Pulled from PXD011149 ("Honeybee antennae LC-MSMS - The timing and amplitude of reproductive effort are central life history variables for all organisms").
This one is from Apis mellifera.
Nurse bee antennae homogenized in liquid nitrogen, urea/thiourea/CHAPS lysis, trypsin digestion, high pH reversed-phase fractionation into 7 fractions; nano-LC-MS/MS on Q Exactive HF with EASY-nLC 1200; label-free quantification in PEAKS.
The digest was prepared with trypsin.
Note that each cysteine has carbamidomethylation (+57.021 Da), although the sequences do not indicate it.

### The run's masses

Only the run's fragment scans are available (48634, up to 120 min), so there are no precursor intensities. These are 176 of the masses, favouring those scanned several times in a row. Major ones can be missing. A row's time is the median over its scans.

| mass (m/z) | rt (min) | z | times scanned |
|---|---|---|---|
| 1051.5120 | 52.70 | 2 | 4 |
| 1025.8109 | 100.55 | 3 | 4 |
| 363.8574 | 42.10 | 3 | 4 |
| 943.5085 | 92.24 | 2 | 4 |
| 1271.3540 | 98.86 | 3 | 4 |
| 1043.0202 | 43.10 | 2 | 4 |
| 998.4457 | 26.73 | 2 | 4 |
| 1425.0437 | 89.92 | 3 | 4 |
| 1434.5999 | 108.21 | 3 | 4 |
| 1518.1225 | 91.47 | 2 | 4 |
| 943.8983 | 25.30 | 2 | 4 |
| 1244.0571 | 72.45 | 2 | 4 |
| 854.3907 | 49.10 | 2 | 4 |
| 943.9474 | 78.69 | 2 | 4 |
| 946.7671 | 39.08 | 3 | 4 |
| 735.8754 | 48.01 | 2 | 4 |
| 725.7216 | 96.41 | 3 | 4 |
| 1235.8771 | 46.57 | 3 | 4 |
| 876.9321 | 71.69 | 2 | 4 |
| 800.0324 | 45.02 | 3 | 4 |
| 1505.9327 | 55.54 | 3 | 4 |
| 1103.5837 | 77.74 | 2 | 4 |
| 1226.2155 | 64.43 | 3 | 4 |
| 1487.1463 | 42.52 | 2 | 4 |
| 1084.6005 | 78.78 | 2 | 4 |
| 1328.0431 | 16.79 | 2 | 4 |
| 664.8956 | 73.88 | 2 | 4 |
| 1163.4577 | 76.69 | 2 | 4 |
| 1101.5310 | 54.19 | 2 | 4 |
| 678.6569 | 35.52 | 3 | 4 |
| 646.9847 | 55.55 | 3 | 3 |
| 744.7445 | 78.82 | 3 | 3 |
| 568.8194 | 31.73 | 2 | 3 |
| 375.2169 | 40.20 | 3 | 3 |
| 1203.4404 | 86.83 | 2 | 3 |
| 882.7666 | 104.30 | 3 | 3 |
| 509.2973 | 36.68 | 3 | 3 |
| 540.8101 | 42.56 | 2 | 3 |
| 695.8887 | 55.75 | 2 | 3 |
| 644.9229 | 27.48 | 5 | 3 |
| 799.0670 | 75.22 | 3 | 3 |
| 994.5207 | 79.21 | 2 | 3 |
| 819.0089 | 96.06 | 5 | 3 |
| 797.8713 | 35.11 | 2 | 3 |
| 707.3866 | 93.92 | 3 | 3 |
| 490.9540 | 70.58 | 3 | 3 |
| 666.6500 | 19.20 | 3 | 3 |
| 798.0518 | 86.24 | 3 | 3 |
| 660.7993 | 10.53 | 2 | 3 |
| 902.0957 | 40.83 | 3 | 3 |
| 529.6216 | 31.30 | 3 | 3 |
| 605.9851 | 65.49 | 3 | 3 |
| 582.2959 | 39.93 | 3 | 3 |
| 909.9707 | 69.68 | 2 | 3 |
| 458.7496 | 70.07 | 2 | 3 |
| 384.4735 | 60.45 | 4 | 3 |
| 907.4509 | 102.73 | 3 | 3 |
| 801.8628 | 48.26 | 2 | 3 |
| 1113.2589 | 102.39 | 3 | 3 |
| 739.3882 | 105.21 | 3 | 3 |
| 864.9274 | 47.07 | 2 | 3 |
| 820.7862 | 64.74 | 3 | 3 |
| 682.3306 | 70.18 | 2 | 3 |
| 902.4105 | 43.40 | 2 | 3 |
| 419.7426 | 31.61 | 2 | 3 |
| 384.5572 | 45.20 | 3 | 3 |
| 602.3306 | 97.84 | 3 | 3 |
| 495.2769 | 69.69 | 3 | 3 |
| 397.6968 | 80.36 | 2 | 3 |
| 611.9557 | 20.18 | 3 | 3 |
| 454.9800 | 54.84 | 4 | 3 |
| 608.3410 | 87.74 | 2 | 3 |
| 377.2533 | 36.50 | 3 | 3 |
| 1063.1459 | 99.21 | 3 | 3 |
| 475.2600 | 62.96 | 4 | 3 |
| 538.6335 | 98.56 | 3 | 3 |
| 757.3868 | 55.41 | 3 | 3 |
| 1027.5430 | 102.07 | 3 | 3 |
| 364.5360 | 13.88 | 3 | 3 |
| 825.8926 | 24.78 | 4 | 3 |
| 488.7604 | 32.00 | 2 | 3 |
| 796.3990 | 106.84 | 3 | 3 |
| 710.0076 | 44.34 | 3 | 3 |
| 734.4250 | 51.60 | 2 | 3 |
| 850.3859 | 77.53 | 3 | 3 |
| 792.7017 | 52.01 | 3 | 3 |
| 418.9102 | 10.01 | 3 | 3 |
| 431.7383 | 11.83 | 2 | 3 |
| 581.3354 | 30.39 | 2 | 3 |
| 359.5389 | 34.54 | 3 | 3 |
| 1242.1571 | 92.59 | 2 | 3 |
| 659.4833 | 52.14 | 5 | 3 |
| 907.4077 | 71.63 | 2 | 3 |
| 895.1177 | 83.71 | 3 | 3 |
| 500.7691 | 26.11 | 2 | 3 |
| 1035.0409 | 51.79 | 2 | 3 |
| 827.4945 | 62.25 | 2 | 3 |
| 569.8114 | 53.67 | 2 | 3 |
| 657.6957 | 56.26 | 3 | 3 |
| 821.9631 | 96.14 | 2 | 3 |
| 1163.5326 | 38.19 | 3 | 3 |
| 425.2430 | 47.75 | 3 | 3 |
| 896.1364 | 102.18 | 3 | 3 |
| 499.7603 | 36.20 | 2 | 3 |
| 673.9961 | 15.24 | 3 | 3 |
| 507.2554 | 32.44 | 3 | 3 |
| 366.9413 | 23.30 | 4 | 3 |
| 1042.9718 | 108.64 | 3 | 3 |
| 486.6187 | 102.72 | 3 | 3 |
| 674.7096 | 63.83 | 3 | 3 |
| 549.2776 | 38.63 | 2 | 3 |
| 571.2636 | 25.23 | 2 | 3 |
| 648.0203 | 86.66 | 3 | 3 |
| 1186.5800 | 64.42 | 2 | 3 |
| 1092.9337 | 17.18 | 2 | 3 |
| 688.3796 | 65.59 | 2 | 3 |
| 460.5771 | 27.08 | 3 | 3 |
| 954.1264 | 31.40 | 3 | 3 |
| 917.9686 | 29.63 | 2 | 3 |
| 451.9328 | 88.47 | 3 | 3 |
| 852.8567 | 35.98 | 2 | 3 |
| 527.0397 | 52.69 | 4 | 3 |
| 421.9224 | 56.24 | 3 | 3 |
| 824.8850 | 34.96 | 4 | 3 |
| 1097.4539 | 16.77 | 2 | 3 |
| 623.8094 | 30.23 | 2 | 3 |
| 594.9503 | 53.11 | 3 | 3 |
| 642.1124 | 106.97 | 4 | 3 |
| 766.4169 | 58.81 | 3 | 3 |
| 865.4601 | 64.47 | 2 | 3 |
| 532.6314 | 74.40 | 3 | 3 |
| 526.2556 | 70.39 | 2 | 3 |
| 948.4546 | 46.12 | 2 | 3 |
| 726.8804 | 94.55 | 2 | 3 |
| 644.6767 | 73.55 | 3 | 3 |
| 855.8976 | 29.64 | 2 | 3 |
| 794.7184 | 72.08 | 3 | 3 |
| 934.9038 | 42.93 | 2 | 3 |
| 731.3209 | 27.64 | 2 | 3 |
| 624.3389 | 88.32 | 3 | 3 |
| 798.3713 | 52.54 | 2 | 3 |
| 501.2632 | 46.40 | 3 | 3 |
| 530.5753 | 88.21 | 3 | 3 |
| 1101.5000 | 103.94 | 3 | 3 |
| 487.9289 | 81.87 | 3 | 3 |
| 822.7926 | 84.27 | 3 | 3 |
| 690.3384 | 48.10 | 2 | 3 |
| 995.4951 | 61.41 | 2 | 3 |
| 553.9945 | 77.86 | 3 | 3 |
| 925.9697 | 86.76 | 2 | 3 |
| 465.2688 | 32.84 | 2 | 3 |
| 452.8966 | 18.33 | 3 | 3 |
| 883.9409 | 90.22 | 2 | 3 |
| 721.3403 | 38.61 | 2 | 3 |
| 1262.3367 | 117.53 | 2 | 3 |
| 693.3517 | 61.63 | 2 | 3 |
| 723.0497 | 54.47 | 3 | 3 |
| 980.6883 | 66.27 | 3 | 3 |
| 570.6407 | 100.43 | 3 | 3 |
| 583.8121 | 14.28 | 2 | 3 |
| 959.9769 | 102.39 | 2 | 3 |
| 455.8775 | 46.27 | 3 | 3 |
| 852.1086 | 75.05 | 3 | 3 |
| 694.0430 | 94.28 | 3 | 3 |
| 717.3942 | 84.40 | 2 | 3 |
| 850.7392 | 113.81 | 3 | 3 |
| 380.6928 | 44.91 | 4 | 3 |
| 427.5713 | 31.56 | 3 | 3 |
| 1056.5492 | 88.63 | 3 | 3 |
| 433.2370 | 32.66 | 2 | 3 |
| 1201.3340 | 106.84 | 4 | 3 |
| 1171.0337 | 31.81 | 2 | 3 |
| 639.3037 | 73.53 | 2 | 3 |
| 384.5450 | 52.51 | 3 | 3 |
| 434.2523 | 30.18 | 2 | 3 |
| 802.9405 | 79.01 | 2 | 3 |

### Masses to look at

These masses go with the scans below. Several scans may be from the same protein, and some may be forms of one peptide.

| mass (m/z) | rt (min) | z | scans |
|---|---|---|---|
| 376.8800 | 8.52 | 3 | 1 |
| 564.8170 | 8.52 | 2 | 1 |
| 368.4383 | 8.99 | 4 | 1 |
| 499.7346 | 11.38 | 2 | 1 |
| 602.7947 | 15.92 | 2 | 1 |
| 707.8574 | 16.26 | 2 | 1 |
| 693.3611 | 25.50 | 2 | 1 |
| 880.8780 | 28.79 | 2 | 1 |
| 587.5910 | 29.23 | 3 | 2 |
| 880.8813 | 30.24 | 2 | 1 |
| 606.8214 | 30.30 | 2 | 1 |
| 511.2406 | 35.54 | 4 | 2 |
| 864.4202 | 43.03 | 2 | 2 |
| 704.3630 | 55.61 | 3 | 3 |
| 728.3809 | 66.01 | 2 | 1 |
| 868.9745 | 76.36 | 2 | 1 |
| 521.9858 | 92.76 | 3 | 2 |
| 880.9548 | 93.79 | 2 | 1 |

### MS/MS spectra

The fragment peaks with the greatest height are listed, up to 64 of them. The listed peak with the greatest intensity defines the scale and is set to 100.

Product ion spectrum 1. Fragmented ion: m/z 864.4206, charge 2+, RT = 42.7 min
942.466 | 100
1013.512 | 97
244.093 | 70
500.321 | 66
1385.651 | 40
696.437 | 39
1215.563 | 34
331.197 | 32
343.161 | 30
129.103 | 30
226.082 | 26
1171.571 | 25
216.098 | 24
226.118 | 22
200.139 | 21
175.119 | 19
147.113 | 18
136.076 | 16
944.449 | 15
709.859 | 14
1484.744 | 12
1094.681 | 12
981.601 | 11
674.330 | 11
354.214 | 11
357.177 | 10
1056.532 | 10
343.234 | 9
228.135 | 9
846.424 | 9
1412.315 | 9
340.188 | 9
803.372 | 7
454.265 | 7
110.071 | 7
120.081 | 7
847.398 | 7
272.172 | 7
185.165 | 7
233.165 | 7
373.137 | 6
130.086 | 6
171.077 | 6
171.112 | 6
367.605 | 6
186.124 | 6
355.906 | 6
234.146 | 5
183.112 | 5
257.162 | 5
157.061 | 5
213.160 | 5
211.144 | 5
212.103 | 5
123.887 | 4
Peak identities:
y1-H2O: 129.103
y1-NH3: 130.086
y1: 147.113
a2: 216.098
b2-H2O: 226.082
b2: 244.093
int PLE: 340.188
b3: 343.161
y3: 343.234
y4-H2O: 454.265
y6: 674.330
y7: 803.372
y9: 1013.512
y11: 1215.563
y14: 1484.744
Proposed peptide: NEVGLSDPLESDEPVK (99%)
From: Titin (LOC551259, A0A7M7ML53)

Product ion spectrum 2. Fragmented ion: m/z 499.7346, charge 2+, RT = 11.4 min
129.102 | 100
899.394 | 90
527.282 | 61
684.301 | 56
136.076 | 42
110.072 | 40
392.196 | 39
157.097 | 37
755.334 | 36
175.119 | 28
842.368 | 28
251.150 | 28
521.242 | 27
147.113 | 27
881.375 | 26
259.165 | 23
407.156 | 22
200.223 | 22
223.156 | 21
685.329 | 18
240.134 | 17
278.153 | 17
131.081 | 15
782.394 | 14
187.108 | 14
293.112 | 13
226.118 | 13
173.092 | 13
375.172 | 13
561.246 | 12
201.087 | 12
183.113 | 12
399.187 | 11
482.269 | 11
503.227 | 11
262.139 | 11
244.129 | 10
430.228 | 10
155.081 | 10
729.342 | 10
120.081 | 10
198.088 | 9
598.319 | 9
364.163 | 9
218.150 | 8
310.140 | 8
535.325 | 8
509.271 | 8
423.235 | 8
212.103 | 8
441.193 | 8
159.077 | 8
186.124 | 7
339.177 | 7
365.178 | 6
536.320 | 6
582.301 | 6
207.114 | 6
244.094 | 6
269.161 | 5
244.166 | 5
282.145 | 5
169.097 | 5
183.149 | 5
Peak identities:
a2: 129.102
int SA-CO: 131.081
immonium Y: 136.076
y1: 147.113
b2: 157.097
int SA: 159.077
b3-H2O: 226.118
int EN: 244.094
b3: 244.129
y2: 278.153
int YE: 293.112
y3-NH3: 375.172
y3: 392.196
int YEN: 407.156
y8-H2O++: 441.193
y4-H2O: 503.227
y4: 521.242
y5: 684.301
y6: 755.334
y7: 842.368
y8-H2O: 881.375
y8: 899.394
Proposed peptide: VGSAYENMK (99%)
From: Tumor protein D53 homolog isoform X1 (726199, A0A7M7INA3)

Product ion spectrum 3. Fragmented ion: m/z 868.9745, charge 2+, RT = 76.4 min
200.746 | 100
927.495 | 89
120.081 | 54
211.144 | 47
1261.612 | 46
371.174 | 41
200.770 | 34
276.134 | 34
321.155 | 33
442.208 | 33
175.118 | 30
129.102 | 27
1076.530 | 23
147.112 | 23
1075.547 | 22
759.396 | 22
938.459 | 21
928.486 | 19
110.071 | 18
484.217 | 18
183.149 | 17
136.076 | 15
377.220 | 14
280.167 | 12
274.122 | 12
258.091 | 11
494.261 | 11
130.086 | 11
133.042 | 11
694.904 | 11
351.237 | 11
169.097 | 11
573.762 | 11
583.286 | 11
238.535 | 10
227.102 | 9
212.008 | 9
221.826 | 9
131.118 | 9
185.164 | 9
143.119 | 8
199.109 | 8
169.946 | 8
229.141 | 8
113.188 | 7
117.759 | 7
Peak identities:
y1-H2O: 129.102
y1-NH3: 130.086
immonium C(cam): 133.042
y1: 147.112
a2: 183.149
b2: 211.144
b3: 371.174
int PCLA: 442.208
int PAPEV: 494.261
y6: 759.396
y8: 927.495
Proposed peptide: LPCLAVGVPAPEVTWK (70%)
From: Down syndrome cell adhesion molecule isoform X1 (408786, A0A7M7MGC7), if the peptide is right

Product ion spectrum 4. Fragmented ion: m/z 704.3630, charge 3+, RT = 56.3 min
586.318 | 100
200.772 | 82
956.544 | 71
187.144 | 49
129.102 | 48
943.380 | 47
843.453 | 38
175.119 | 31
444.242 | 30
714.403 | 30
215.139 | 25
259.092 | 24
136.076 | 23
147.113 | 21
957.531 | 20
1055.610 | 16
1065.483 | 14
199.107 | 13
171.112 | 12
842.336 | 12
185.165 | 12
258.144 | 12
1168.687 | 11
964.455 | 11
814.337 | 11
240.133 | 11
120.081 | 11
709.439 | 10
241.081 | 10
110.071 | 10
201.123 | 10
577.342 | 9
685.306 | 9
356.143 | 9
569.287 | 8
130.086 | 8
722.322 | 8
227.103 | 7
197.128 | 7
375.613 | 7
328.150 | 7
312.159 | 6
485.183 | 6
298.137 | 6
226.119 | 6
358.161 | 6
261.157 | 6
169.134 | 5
Peak identities:
y1-H2O: 129.102
y1-NH3: 130.086
y1: 147.113
int PV-CO: 169.134
a2: 171.112
int PV: 197.128
b2: 199.107
int PE: 227.103
int EE-H2O: 241.081
y2-H2O: 258.144
int EE: 259.092
b3: 328.150
int PEE: 356.143
int EEV: 358.161
int PEEE: 485.183
y5-NH3: 569.287
y5: 586.318
b6: 685.306
y6: 714.403
b7: 814.337
y7: 843.453
b8: 943.380
y8: 956.544
y9: 1055.610
y10: 1168.687
Proposed peptide: TPEEEVEEIVIEKPVNEK (99%)
From: Titin (LOC551259, A0A7M7ML53)

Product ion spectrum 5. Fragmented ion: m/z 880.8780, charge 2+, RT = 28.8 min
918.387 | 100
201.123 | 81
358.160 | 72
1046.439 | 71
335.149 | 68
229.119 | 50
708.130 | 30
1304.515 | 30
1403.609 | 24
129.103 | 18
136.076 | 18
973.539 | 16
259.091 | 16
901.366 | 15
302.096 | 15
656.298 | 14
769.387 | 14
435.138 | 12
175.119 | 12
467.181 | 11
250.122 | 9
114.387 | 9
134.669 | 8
Peak identities:
y1: 175.119
a2: 201.123
b2: 229.119
int EE: 259.091
y2: 335.149
b3: 358.160
b12++: 656.298
y7-NH3: 901.366
y7: 918.387
y9: 1046.439
y11: 1304.515
y12: 1403.609
Proposed peptide: DIEVEEGAPSHFDCR (99%)
From: Titin (LOC551259, A0A7M7ML53)

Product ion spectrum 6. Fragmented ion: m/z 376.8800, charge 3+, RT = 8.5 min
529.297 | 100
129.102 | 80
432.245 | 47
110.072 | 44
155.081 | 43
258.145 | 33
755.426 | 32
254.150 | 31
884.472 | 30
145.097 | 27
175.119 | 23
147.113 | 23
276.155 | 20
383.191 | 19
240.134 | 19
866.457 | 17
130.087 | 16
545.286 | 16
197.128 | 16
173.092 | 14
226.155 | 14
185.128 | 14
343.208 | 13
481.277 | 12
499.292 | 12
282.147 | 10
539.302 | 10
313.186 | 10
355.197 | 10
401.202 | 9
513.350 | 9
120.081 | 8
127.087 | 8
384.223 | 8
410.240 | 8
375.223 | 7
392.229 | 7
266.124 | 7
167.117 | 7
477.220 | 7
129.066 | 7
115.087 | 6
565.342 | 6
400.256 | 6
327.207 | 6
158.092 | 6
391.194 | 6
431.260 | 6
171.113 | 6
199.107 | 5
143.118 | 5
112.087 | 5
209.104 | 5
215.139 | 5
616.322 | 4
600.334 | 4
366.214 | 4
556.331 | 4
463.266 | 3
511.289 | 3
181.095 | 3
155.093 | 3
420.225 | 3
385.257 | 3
Peak identities:
y1-H2O: 129.102
y1-NH3: 130.087
a2: 145.097
y1: 147.113
b2-H2O: 155.081
b2: 173.092
int PGV: 254.150
y2-H2O: 258.145
y2: 276.155
int TPGV: 355.197
y3: 375.223
int PGVE: 383.191
y4: 432.245
b5-H2O: 481.277
b5: 499.292
y5-H2O: 511.289
y5: 529.297
b6: 600.334
Proposed peptide: TAKPTTPGVEK (99%)
From: Titin (LOC551259, A0A7M7ML53)

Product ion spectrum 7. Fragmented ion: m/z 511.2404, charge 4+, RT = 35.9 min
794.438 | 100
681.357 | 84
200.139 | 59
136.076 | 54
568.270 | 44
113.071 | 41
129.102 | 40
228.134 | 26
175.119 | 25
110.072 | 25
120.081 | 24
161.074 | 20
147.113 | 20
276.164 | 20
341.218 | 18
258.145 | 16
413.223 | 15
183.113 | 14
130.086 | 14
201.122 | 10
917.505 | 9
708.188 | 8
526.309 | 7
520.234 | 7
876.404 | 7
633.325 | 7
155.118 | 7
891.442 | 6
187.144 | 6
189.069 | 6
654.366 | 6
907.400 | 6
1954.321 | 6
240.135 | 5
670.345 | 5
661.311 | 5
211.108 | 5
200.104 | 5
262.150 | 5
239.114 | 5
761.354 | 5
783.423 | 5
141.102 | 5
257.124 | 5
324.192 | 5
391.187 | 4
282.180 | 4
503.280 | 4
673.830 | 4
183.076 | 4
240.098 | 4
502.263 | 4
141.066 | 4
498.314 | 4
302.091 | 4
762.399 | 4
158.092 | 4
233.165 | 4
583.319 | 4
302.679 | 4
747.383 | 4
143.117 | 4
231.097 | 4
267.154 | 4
Peak identities:
y1-H2O: 129.102
y1-NH3: 130.086
immonium Y: 136.076
y1: 147.113
a2: 161.074
b2: 189.069
y2-H2O: 258.145
y5++: 324.192
y3: 391.187
y6: 762.399
y7: 891.442
Proposed peptide: GMAQQYEETLEDKKDEK (90%)
From: Titin (LOC551259, A0A7M7ML53)

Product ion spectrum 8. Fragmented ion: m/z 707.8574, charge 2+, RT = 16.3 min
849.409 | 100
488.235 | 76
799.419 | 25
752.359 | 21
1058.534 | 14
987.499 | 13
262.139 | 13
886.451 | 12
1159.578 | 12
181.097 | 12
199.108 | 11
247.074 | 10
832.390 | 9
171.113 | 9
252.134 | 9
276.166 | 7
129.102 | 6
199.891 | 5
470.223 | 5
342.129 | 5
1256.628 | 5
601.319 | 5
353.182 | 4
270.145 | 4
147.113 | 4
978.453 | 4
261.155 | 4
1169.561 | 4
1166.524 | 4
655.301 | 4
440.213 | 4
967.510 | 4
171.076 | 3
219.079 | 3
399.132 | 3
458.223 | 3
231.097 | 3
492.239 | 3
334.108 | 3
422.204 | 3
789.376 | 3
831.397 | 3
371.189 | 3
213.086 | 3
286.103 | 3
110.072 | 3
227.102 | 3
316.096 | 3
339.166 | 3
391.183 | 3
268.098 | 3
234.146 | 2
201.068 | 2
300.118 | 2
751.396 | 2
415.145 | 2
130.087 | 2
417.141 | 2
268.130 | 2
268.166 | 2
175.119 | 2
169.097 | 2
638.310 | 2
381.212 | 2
Peak identities:
y1-H2O: 129.102
y1-NH3: 130.087
y1: 147.113
int APT-H2O: 252.134
y2: 262.139
int APT: 270.145
b4-H2O: 339.166
int PED: 342.129
int PTAT: 371.189
y3: 391.183
int PTATS: 458.223
y4-H2O: 470.223
y4: 488.235
y5: 601.319
y7: 799.419
y8: 886.451
y9: 987.499
y10: 1058.534
y11: 1159.578
y12: 1256.628
Proposed peptide: SAPTATSPTIPEDK (99%)
From: Tumor protein D53 homolog isoform X1 (726199, A0A7M7INA3)
Another precursor seems to contribute: MDSTEPPYSETR/2 at m/z 706.80, with y1 175.119, b2 247.074, y2 276.166, b3 334.108, y4 492.239, y5 655.301, y6 752.359, y7 849.409, y8 978.453, y10 1166.524

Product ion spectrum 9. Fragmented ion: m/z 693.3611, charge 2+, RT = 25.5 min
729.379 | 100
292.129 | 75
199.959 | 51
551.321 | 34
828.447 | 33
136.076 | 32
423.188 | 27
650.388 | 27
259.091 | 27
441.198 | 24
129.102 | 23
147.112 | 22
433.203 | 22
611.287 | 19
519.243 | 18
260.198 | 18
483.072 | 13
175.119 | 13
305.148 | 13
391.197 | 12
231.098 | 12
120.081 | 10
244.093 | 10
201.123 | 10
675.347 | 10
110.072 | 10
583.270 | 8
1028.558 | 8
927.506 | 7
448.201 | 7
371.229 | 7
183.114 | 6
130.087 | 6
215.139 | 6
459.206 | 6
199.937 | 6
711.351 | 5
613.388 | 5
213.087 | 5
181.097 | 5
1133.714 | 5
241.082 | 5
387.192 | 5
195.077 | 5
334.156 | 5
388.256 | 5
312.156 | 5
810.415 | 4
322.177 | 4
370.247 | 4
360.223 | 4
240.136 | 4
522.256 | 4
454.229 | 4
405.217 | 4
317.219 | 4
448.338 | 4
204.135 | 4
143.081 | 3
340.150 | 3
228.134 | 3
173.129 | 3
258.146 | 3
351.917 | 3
Peak identities:
y1-H2O: 129.102
y1-NH3: 130.087
y1: 147.112
a2: 231.098
b2-H2O: 241.082
y2-H2O: 258.146
b2: 259.091
b3-H2O: 340.150
y3-NH3: 387.192
b4-H2O: 441.198
int PIDQ: 454.229
b4: 459.206
y4: 519.243
int PIDQE: 583.270
y6: 729.379
y7: 828.447
y8: 927.506
y9: 1028.558
Proposed peptide: EEVTVVPIDQEK (99%)
From: Titin (LOC551259, A0A7M7ML53)

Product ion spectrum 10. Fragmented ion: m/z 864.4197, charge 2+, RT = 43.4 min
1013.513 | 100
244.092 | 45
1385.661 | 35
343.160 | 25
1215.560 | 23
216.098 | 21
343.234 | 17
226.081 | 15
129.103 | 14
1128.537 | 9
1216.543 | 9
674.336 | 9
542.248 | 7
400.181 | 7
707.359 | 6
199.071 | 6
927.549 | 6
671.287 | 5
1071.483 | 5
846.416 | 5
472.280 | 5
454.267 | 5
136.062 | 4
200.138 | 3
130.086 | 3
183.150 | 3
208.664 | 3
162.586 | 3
Same precursor as scan 1. The peaks in common include that scan's b2, b3, y3, y6, y9 and y11.
Peak identities:
y1-H2O: 129.103
y1-NH3: 130.086
a2: 216.098
b2-H2O: 226.081
b2: 244.092
b3: 343.160
y3: 343.234
b4: 400.181
y4-H2O: 454.267
y4: 472.280
int PLESD: 542.248
int PLESDE: 671.287
y6: 674.336
y9: 1013.513
y10: 1128.537
y11: 1215.560
y13: 1385.661
Proposed peptide: NEVGLSDPLESDEPVK (99%)
From: Titin (LOC551259, A0A7M7ML53)

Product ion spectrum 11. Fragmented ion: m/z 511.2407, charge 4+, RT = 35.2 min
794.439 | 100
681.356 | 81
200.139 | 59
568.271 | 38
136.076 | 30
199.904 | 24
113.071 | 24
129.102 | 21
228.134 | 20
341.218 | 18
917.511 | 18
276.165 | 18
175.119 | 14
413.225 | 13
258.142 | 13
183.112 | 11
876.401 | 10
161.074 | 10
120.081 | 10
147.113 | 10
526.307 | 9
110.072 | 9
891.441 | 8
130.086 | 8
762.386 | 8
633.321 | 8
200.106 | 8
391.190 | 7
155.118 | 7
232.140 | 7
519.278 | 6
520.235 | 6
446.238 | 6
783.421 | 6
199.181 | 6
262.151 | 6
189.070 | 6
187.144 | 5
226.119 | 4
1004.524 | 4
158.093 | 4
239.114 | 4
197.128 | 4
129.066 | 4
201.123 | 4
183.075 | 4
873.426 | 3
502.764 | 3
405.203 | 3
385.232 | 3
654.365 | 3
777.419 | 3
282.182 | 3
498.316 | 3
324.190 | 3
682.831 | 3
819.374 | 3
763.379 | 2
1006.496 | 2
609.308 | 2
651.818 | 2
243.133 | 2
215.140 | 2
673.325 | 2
The same precursor as scan 7. Shared peaks include that scan's b2, y1, y5++ and y7.
Peak identities:
y1-H2O: 129.102
y1-NH3: 130.086
immonium Y: 136.076
y1: 147.113
a2: 161.074
b2: 189.070
y2-H2O: 258.142
y5++: 324.190
y8++: 502.764
y4: 519.278
y11-H2O++: 673.325
y13-NH3++: 819.374
y7-H2O: 873.426
y7: 891.441
y8: 1004.524
Proposed peptide: GMAQQYEETLEDKKDEK (99%)
From: Titin (LOC551259, A0A7M7ML53)

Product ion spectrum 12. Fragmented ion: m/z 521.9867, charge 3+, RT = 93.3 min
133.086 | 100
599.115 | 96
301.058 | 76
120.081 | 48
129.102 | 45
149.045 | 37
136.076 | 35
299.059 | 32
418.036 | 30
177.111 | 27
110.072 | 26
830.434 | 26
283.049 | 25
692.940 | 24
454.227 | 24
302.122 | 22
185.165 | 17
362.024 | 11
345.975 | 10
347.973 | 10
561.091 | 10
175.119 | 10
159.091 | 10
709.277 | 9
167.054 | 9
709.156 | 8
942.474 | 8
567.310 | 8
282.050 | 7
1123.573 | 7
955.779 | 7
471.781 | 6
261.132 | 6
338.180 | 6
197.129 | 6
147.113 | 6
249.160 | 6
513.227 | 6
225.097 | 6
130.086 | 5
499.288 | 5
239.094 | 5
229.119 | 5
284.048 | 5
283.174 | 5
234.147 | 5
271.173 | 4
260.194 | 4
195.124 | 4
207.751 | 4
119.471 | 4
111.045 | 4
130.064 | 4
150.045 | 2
Peak identities: none
Proposed peptide: unassigned

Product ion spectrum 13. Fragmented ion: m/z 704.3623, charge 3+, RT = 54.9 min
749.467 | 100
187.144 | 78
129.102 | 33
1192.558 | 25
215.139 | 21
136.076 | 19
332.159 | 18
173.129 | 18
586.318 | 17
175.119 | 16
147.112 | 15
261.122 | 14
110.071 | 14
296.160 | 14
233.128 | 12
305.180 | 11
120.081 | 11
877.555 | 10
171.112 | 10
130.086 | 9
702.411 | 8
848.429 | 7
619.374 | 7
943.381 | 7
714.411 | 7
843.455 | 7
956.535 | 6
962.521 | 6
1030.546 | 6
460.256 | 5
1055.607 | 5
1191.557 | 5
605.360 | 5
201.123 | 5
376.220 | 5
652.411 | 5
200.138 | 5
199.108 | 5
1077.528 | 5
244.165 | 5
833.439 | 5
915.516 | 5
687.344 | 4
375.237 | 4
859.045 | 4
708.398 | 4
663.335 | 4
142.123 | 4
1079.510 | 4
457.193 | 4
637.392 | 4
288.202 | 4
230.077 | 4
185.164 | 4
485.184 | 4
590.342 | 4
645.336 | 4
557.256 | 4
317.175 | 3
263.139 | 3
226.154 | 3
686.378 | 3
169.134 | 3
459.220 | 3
The same precursor as scan 4. The peaks in common include scan 4's b2, b8, y1, y5, y6, y7, y8 and y9.
Peak identities:
y1-H2O: 129.102
y1-NH3: 130.086
y1: 147.112
a2: 171.112
b2: 199.108
b4: 457.193
y5: 586.318
y6: 714.411
y7: 843.455
b8: 943.381
y8: 956.535
y9: 1055.607
Proposed peptide: TPEEEVEEIVIEKPVNEK (90%)
From: Titin (LOC551259, A0A7M7ML53)

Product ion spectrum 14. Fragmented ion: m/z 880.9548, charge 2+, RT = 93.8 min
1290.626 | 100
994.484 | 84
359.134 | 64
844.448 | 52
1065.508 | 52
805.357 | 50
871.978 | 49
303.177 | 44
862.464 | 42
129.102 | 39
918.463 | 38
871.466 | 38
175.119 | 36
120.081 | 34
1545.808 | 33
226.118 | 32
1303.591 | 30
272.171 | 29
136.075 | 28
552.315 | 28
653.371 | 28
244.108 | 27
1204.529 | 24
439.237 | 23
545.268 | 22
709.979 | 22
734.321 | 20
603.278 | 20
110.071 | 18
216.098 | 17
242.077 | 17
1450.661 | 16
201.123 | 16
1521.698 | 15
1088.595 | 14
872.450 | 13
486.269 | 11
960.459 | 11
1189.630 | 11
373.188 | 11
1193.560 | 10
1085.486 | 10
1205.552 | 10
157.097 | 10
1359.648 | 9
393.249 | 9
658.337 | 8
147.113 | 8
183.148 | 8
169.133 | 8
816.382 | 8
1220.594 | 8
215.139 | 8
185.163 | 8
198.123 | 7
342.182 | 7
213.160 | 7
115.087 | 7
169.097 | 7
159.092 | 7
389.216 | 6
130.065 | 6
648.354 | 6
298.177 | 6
Peak identities: none
Proposed peptide: unassigned
Several fragments fit a peptide of similar m/z: GWDLPQFLAMGQDQR/2 at m/z 881.42, with y1 175.119, b2 244.108, y2 303.177, b3 359.134, y6 734.321, y7 805.357, y9 1065.508, y11 1290.626

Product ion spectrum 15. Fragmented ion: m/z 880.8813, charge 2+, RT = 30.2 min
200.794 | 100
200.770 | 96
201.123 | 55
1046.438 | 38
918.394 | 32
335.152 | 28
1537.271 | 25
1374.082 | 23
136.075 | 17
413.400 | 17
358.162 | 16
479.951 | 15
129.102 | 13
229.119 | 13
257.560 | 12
Same precursor as scan 5. Shared peaks include scan 5's b2, b3, y2, y7 and y9.
Peak identities:
a2: 201.123
b2: 229.119
y2: 335.152
b3: 358.162
y7: 918.394
y9: 1046.438
Proposed peptide: DIEVEEGAPSHFDCR (90%)
From: Titin (LOC551259, A0A7M7ML53)

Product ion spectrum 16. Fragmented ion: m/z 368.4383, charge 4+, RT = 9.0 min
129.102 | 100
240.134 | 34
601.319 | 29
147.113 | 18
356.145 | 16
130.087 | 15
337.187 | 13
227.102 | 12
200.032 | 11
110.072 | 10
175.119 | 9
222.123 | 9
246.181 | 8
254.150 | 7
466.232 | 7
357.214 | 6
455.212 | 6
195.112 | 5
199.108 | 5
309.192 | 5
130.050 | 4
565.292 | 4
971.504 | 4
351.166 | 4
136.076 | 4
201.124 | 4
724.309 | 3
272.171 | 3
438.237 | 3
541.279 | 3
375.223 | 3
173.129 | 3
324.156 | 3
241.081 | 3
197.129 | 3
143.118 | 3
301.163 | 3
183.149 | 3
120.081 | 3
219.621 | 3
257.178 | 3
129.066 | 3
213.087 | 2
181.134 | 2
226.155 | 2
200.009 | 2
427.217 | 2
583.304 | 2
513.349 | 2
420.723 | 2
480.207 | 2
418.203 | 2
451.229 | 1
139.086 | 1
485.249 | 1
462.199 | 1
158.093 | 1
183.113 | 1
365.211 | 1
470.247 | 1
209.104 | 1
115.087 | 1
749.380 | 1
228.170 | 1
Peak identities:
y1-H2O: 129.102
y1-NH3: 130.087
y1: 147.113
y2-H2O: 228.170
b2-H2O: 240.134
y2: 246.181
y5++: 301.163
b3-H2O: 337.187
int PEE: 356.145
y3-H2O: 357.214
y6++: 365.211
y3: 375.223
y7-H2O++: 420.723
int PEEV: 455.212
b4-H2O: 466.232
y8-H2O++: 485.249
y5-H2O: 583.304
y5: 601.319
b6-H2O: 724.309
Proposed peptide: EKPEEEKPEEVK (90%)
From: Titin (LOC551259, A0A7M7ML53)

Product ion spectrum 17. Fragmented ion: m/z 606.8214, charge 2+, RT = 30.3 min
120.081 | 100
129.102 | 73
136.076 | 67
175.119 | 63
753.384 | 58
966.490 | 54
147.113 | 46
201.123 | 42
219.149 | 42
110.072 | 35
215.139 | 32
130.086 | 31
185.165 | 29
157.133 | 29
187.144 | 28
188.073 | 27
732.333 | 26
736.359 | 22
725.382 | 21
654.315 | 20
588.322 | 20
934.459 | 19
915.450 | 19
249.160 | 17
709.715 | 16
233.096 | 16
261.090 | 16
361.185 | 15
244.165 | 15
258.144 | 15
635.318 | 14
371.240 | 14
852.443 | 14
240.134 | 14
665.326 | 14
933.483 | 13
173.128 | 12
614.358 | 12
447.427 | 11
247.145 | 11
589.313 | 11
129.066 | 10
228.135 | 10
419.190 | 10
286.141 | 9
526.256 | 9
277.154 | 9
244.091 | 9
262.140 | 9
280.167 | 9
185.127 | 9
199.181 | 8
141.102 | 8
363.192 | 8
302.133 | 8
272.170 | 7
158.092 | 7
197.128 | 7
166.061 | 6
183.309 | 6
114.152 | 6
Peak identities:
immonium F: 120.081
immonium Y: 136.076
y1-NH3: 158.092
y1: 175.119
a2: 219.149
b2: 247.145
b3: 361.185
y4: 526.256
y5: 654.315
y6-NH3: 736.359
y6: 753.384
y7: 852.443
b8-H2O: 933.483
b8-NH3: 934.459
y8: 966.490
Proposed peptide: FVNVVQTYSR (99%)
From: Uncharacterized protein LOC552106 (LOC552106, A0A7M7H020)

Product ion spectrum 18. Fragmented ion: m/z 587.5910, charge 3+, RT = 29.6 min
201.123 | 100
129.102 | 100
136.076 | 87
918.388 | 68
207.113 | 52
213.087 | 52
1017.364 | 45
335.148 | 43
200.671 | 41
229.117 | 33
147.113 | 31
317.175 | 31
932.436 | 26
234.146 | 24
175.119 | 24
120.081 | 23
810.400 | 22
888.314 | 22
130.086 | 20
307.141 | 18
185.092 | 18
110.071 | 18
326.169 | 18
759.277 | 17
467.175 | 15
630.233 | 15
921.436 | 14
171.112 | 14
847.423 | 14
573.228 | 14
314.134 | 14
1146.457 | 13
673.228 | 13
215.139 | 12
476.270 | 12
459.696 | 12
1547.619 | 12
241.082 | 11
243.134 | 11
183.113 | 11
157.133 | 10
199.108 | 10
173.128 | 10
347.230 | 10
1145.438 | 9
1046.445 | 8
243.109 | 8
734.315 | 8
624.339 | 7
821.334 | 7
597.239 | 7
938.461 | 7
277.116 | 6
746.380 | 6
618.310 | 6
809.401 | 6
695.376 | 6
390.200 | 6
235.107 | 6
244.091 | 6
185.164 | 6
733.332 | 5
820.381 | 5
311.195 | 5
Same neutral mass as scan 15, at another charge. Recurring here: scan 15's b2, y2, y7 and y9.
Peak identities:
immonium H: 110.071
immonium F: 120.081
y1: 175.119
a2: 201.123
b2: 229.117
y2: 335.148
y7++: 459.696
y4: 597.239
y6: 821.334
y7: 918.388
y9: 1046.445
Proposed peptide: DIEVEEGAPSHFDCR (99%)
From: Titin (LOC551259, A0A7M7ML53)

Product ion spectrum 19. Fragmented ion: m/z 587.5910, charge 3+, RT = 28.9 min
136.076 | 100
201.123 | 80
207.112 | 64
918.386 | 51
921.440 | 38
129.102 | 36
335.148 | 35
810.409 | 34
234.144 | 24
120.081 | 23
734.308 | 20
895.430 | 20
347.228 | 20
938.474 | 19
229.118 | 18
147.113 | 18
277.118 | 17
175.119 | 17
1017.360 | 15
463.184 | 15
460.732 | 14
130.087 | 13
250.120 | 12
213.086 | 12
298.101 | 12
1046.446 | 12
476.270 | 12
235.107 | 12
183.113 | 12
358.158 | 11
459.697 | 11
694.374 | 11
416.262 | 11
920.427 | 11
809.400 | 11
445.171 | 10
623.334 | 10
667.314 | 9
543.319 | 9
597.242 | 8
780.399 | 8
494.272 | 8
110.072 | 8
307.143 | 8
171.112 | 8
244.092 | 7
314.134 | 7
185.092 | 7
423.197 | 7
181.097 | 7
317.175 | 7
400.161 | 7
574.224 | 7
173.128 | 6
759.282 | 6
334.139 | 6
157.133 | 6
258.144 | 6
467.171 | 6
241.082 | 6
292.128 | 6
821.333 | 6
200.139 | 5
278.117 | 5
The same precursor as scan 18. The peaks in common include scan 18's b2, y1, y2, y4, y6, y7, y7++ and y9.
Peak identities:
immonium H: 110.072
immonium F: 120.081
y1: 175.119
a2: 201.123
b2: 229.118
y2: 335.148
b3: 358.158
int HFD: 400.161
y7++: 459.697
y4: 597.242
y5: 734.308
y6: 821.333
y7: 918.386
y9: 1046.446
Proposed peptide: DIEVEEGAPSHFDCR (99%)
From: Titin (LOC551259, A0A7M7ML53)

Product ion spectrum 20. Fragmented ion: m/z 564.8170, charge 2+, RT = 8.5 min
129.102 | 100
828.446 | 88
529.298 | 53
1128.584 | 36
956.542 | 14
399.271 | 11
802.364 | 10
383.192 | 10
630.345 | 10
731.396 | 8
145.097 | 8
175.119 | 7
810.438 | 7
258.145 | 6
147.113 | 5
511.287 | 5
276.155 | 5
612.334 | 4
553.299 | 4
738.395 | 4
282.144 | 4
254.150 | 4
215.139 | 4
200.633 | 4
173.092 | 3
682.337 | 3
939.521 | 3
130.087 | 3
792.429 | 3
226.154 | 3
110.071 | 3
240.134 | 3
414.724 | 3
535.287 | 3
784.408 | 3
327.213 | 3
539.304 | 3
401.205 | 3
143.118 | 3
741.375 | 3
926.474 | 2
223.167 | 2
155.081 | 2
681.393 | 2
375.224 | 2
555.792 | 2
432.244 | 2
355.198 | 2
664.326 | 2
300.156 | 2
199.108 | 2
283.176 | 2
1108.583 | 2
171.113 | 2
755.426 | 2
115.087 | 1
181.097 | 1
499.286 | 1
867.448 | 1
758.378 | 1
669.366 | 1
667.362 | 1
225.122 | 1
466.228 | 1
Same neutral mass as scan 6, at another charge and at about the same time. Shared peaks include that scan's b2, b5, y1, y2, y3, y4 and y5.
Peak identities:
y1-H2O: 129.102
y1-NH3: 130.087
a2: 145.097
y1: 147.113
b2-H2O: 155.081
int PT-CO: 171.113
b2: 173.092
int PT-H2O: 181.097
int PT: 199.108
int KP: 226.154
int PGV: 254.150
y2-H2O: 258.145
y2: 276.155
int PTT-H2O: 282.144
b3-H2O: 283.176
int PTT: 300.156
int TPGV: 355.198
y3: 375.224
int PGVE: 383.192
y8++: 414.724
y4: 432.244
b5: 499.286
y5-H2O: 511.287
y5: 529.298
int PTTPGV: 553.299
y6-H2O: 612.334
y6: 630.345
y7: 731.396
y8-H2O: 810.438
y8: 828.446
y9-NH3: 939.521
y9: 956.542
Proposed peptide: TAKPTTPGVEK (99%)
From: Titin (LOC551259, A0A7M7ML53)

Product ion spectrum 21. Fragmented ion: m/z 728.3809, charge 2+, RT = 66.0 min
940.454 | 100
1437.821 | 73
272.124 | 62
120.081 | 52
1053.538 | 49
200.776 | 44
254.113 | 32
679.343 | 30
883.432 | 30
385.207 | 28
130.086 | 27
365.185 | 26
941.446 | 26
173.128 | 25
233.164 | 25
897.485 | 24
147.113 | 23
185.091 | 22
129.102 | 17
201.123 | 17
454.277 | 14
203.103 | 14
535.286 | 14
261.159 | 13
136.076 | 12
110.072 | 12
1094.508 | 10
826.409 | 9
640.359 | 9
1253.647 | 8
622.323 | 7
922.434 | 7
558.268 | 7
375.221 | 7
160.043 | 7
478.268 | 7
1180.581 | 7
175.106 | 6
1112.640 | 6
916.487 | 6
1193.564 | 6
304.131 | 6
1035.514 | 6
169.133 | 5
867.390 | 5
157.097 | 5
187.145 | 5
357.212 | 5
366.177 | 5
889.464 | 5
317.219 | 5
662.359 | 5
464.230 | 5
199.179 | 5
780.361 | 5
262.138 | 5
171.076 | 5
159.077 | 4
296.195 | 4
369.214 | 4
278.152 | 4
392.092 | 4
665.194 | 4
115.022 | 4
Peak identities:
immonium F: 120.081
y1-H2O: 129.102
y1-NH3: 130.086
y1: 147.113
int SI-CO: 173.128
a2: 175.106
b2-H2O: 185.091
int SI: 201.123
b2: 203.103
a3: 262.138
b3-H2O: 272.124
y2: 278.152
y3: 365.185
b4-H2O: 385.207
y4: 478.268
y5: 535.286
y6: 622.323
y7: 679.343
y8: 826.409
y9: 883.432
y10: 940.454
y11: 1053.538
y13: 1253.647
Proposed peptide: TTSILGGFGSGLSMK (99%)
From: Tumor protein D53 homolog isoform X1 (726199, A0A7M7INA3)

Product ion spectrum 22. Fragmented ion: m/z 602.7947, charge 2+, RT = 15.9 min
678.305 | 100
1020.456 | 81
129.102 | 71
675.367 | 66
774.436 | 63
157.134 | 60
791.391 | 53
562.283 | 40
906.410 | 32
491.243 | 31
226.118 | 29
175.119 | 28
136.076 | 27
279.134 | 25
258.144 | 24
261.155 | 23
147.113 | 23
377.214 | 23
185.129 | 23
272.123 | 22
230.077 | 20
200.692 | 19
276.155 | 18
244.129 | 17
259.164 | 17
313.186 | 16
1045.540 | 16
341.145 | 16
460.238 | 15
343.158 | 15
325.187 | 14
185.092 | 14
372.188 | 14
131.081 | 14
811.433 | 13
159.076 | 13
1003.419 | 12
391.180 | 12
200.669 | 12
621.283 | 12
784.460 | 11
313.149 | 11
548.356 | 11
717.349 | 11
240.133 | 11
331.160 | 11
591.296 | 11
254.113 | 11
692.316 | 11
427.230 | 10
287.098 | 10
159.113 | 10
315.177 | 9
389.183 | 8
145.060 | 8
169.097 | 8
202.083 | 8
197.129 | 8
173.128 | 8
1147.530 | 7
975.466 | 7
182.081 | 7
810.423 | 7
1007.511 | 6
Peak identities:
a2: 157.134
y1: 175.119
b2: 185.129
y3: 377.214
y5: 621.283
y6: 678.305
y7: 791.391
y8: 906.410
y9: 1020.456
Proposed peptide: AINDLGEDTTR (99%)
From: Titin (LOC551259, A0A7M7ML53)

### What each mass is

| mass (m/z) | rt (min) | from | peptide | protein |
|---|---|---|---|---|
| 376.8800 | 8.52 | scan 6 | TAKPTTPGVEK | Titin (A0A7M7ML53) |
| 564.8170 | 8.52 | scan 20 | TAKPTTPGVEK | Titin (A0A7M7ML53) |
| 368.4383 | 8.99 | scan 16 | EKPEEEKPEEVK | Titin (A0A7M7ML53) |
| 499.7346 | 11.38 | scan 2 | VGSAYENMK | Tumor protein D53 homolog isoform X1 (A0A7M7INA3) |
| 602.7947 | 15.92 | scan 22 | AINDLGEDTTR | Titin (A0A7M7ML53) |
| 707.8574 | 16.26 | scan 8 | SAPTATSPTIPEDK | Tumor protein D53 homolog isoform X1 (A0A7M7INA3) |
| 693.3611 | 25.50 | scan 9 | EEVTVVPIDQEK | Titin (A0A7M7ML53) |
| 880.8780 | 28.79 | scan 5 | DIEVEEGAPSHFDCR | Titin (A0A7M7ML53) |
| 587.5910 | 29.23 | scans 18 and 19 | DIEVEEGAPSHFDCR | Titin (A0A7M7ML53) |
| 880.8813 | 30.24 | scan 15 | DIEVEEGAPSHFDCR | Titin (A0A7M7ML53) |
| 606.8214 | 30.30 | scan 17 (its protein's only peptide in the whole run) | FVNVVQTYSR | Uncharacterized protein LOC552106 (A0A7M7H020) (rests on one peptide) |
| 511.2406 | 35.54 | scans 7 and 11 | GMAQQYEETLEDKKDEK | Titin (A0A7M7ML53) |
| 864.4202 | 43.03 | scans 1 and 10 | NEVGLSDPLESDEPVK | Titin (A0A7M7ML53) |
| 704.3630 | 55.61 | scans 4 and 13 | TPEEEVEEIVIEKPVNEK | Titin (A0A7M7ML53) |
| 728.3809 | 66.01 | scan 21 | TTSILGGFGSGLSMK | Tumor protein D53 homolog isoform X1 (A0A7M7INA3) |
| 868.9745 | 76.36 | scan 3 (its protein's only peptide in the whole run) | LPCLAVGVPAPEVTWK (uncertain) | Down syndrome cell adhesion molecule isoform X1 (A0A7M7MGC7), if the peptide is right (rests on one peptide) |
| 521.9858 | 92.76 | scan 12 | unlabelled | - |
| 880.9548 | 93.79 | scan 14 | unlabelled | - |

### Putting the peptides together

- Scans 1, 4, 5, 6, 7, 9, 10, 11, 13, 15, 16, 18, 19, 20 and 22: 8 peptides of Titin (LOC551259, A0A7M7ML53). These scans cover residues 8885-8899, 9087-9097, 9501-9517, 9815-9825, 11329-11340, 12229-12240, 21390-21407 and 25117-25132 of its 25204 residues.
- Scans 2, 8 and 21: 3 peptides of Tumor protein D53 homolog isoform X1 (726199, A0A7M7INA3). These scans cover residues 287-301, 318-326 and 352-365 of its 368 residues.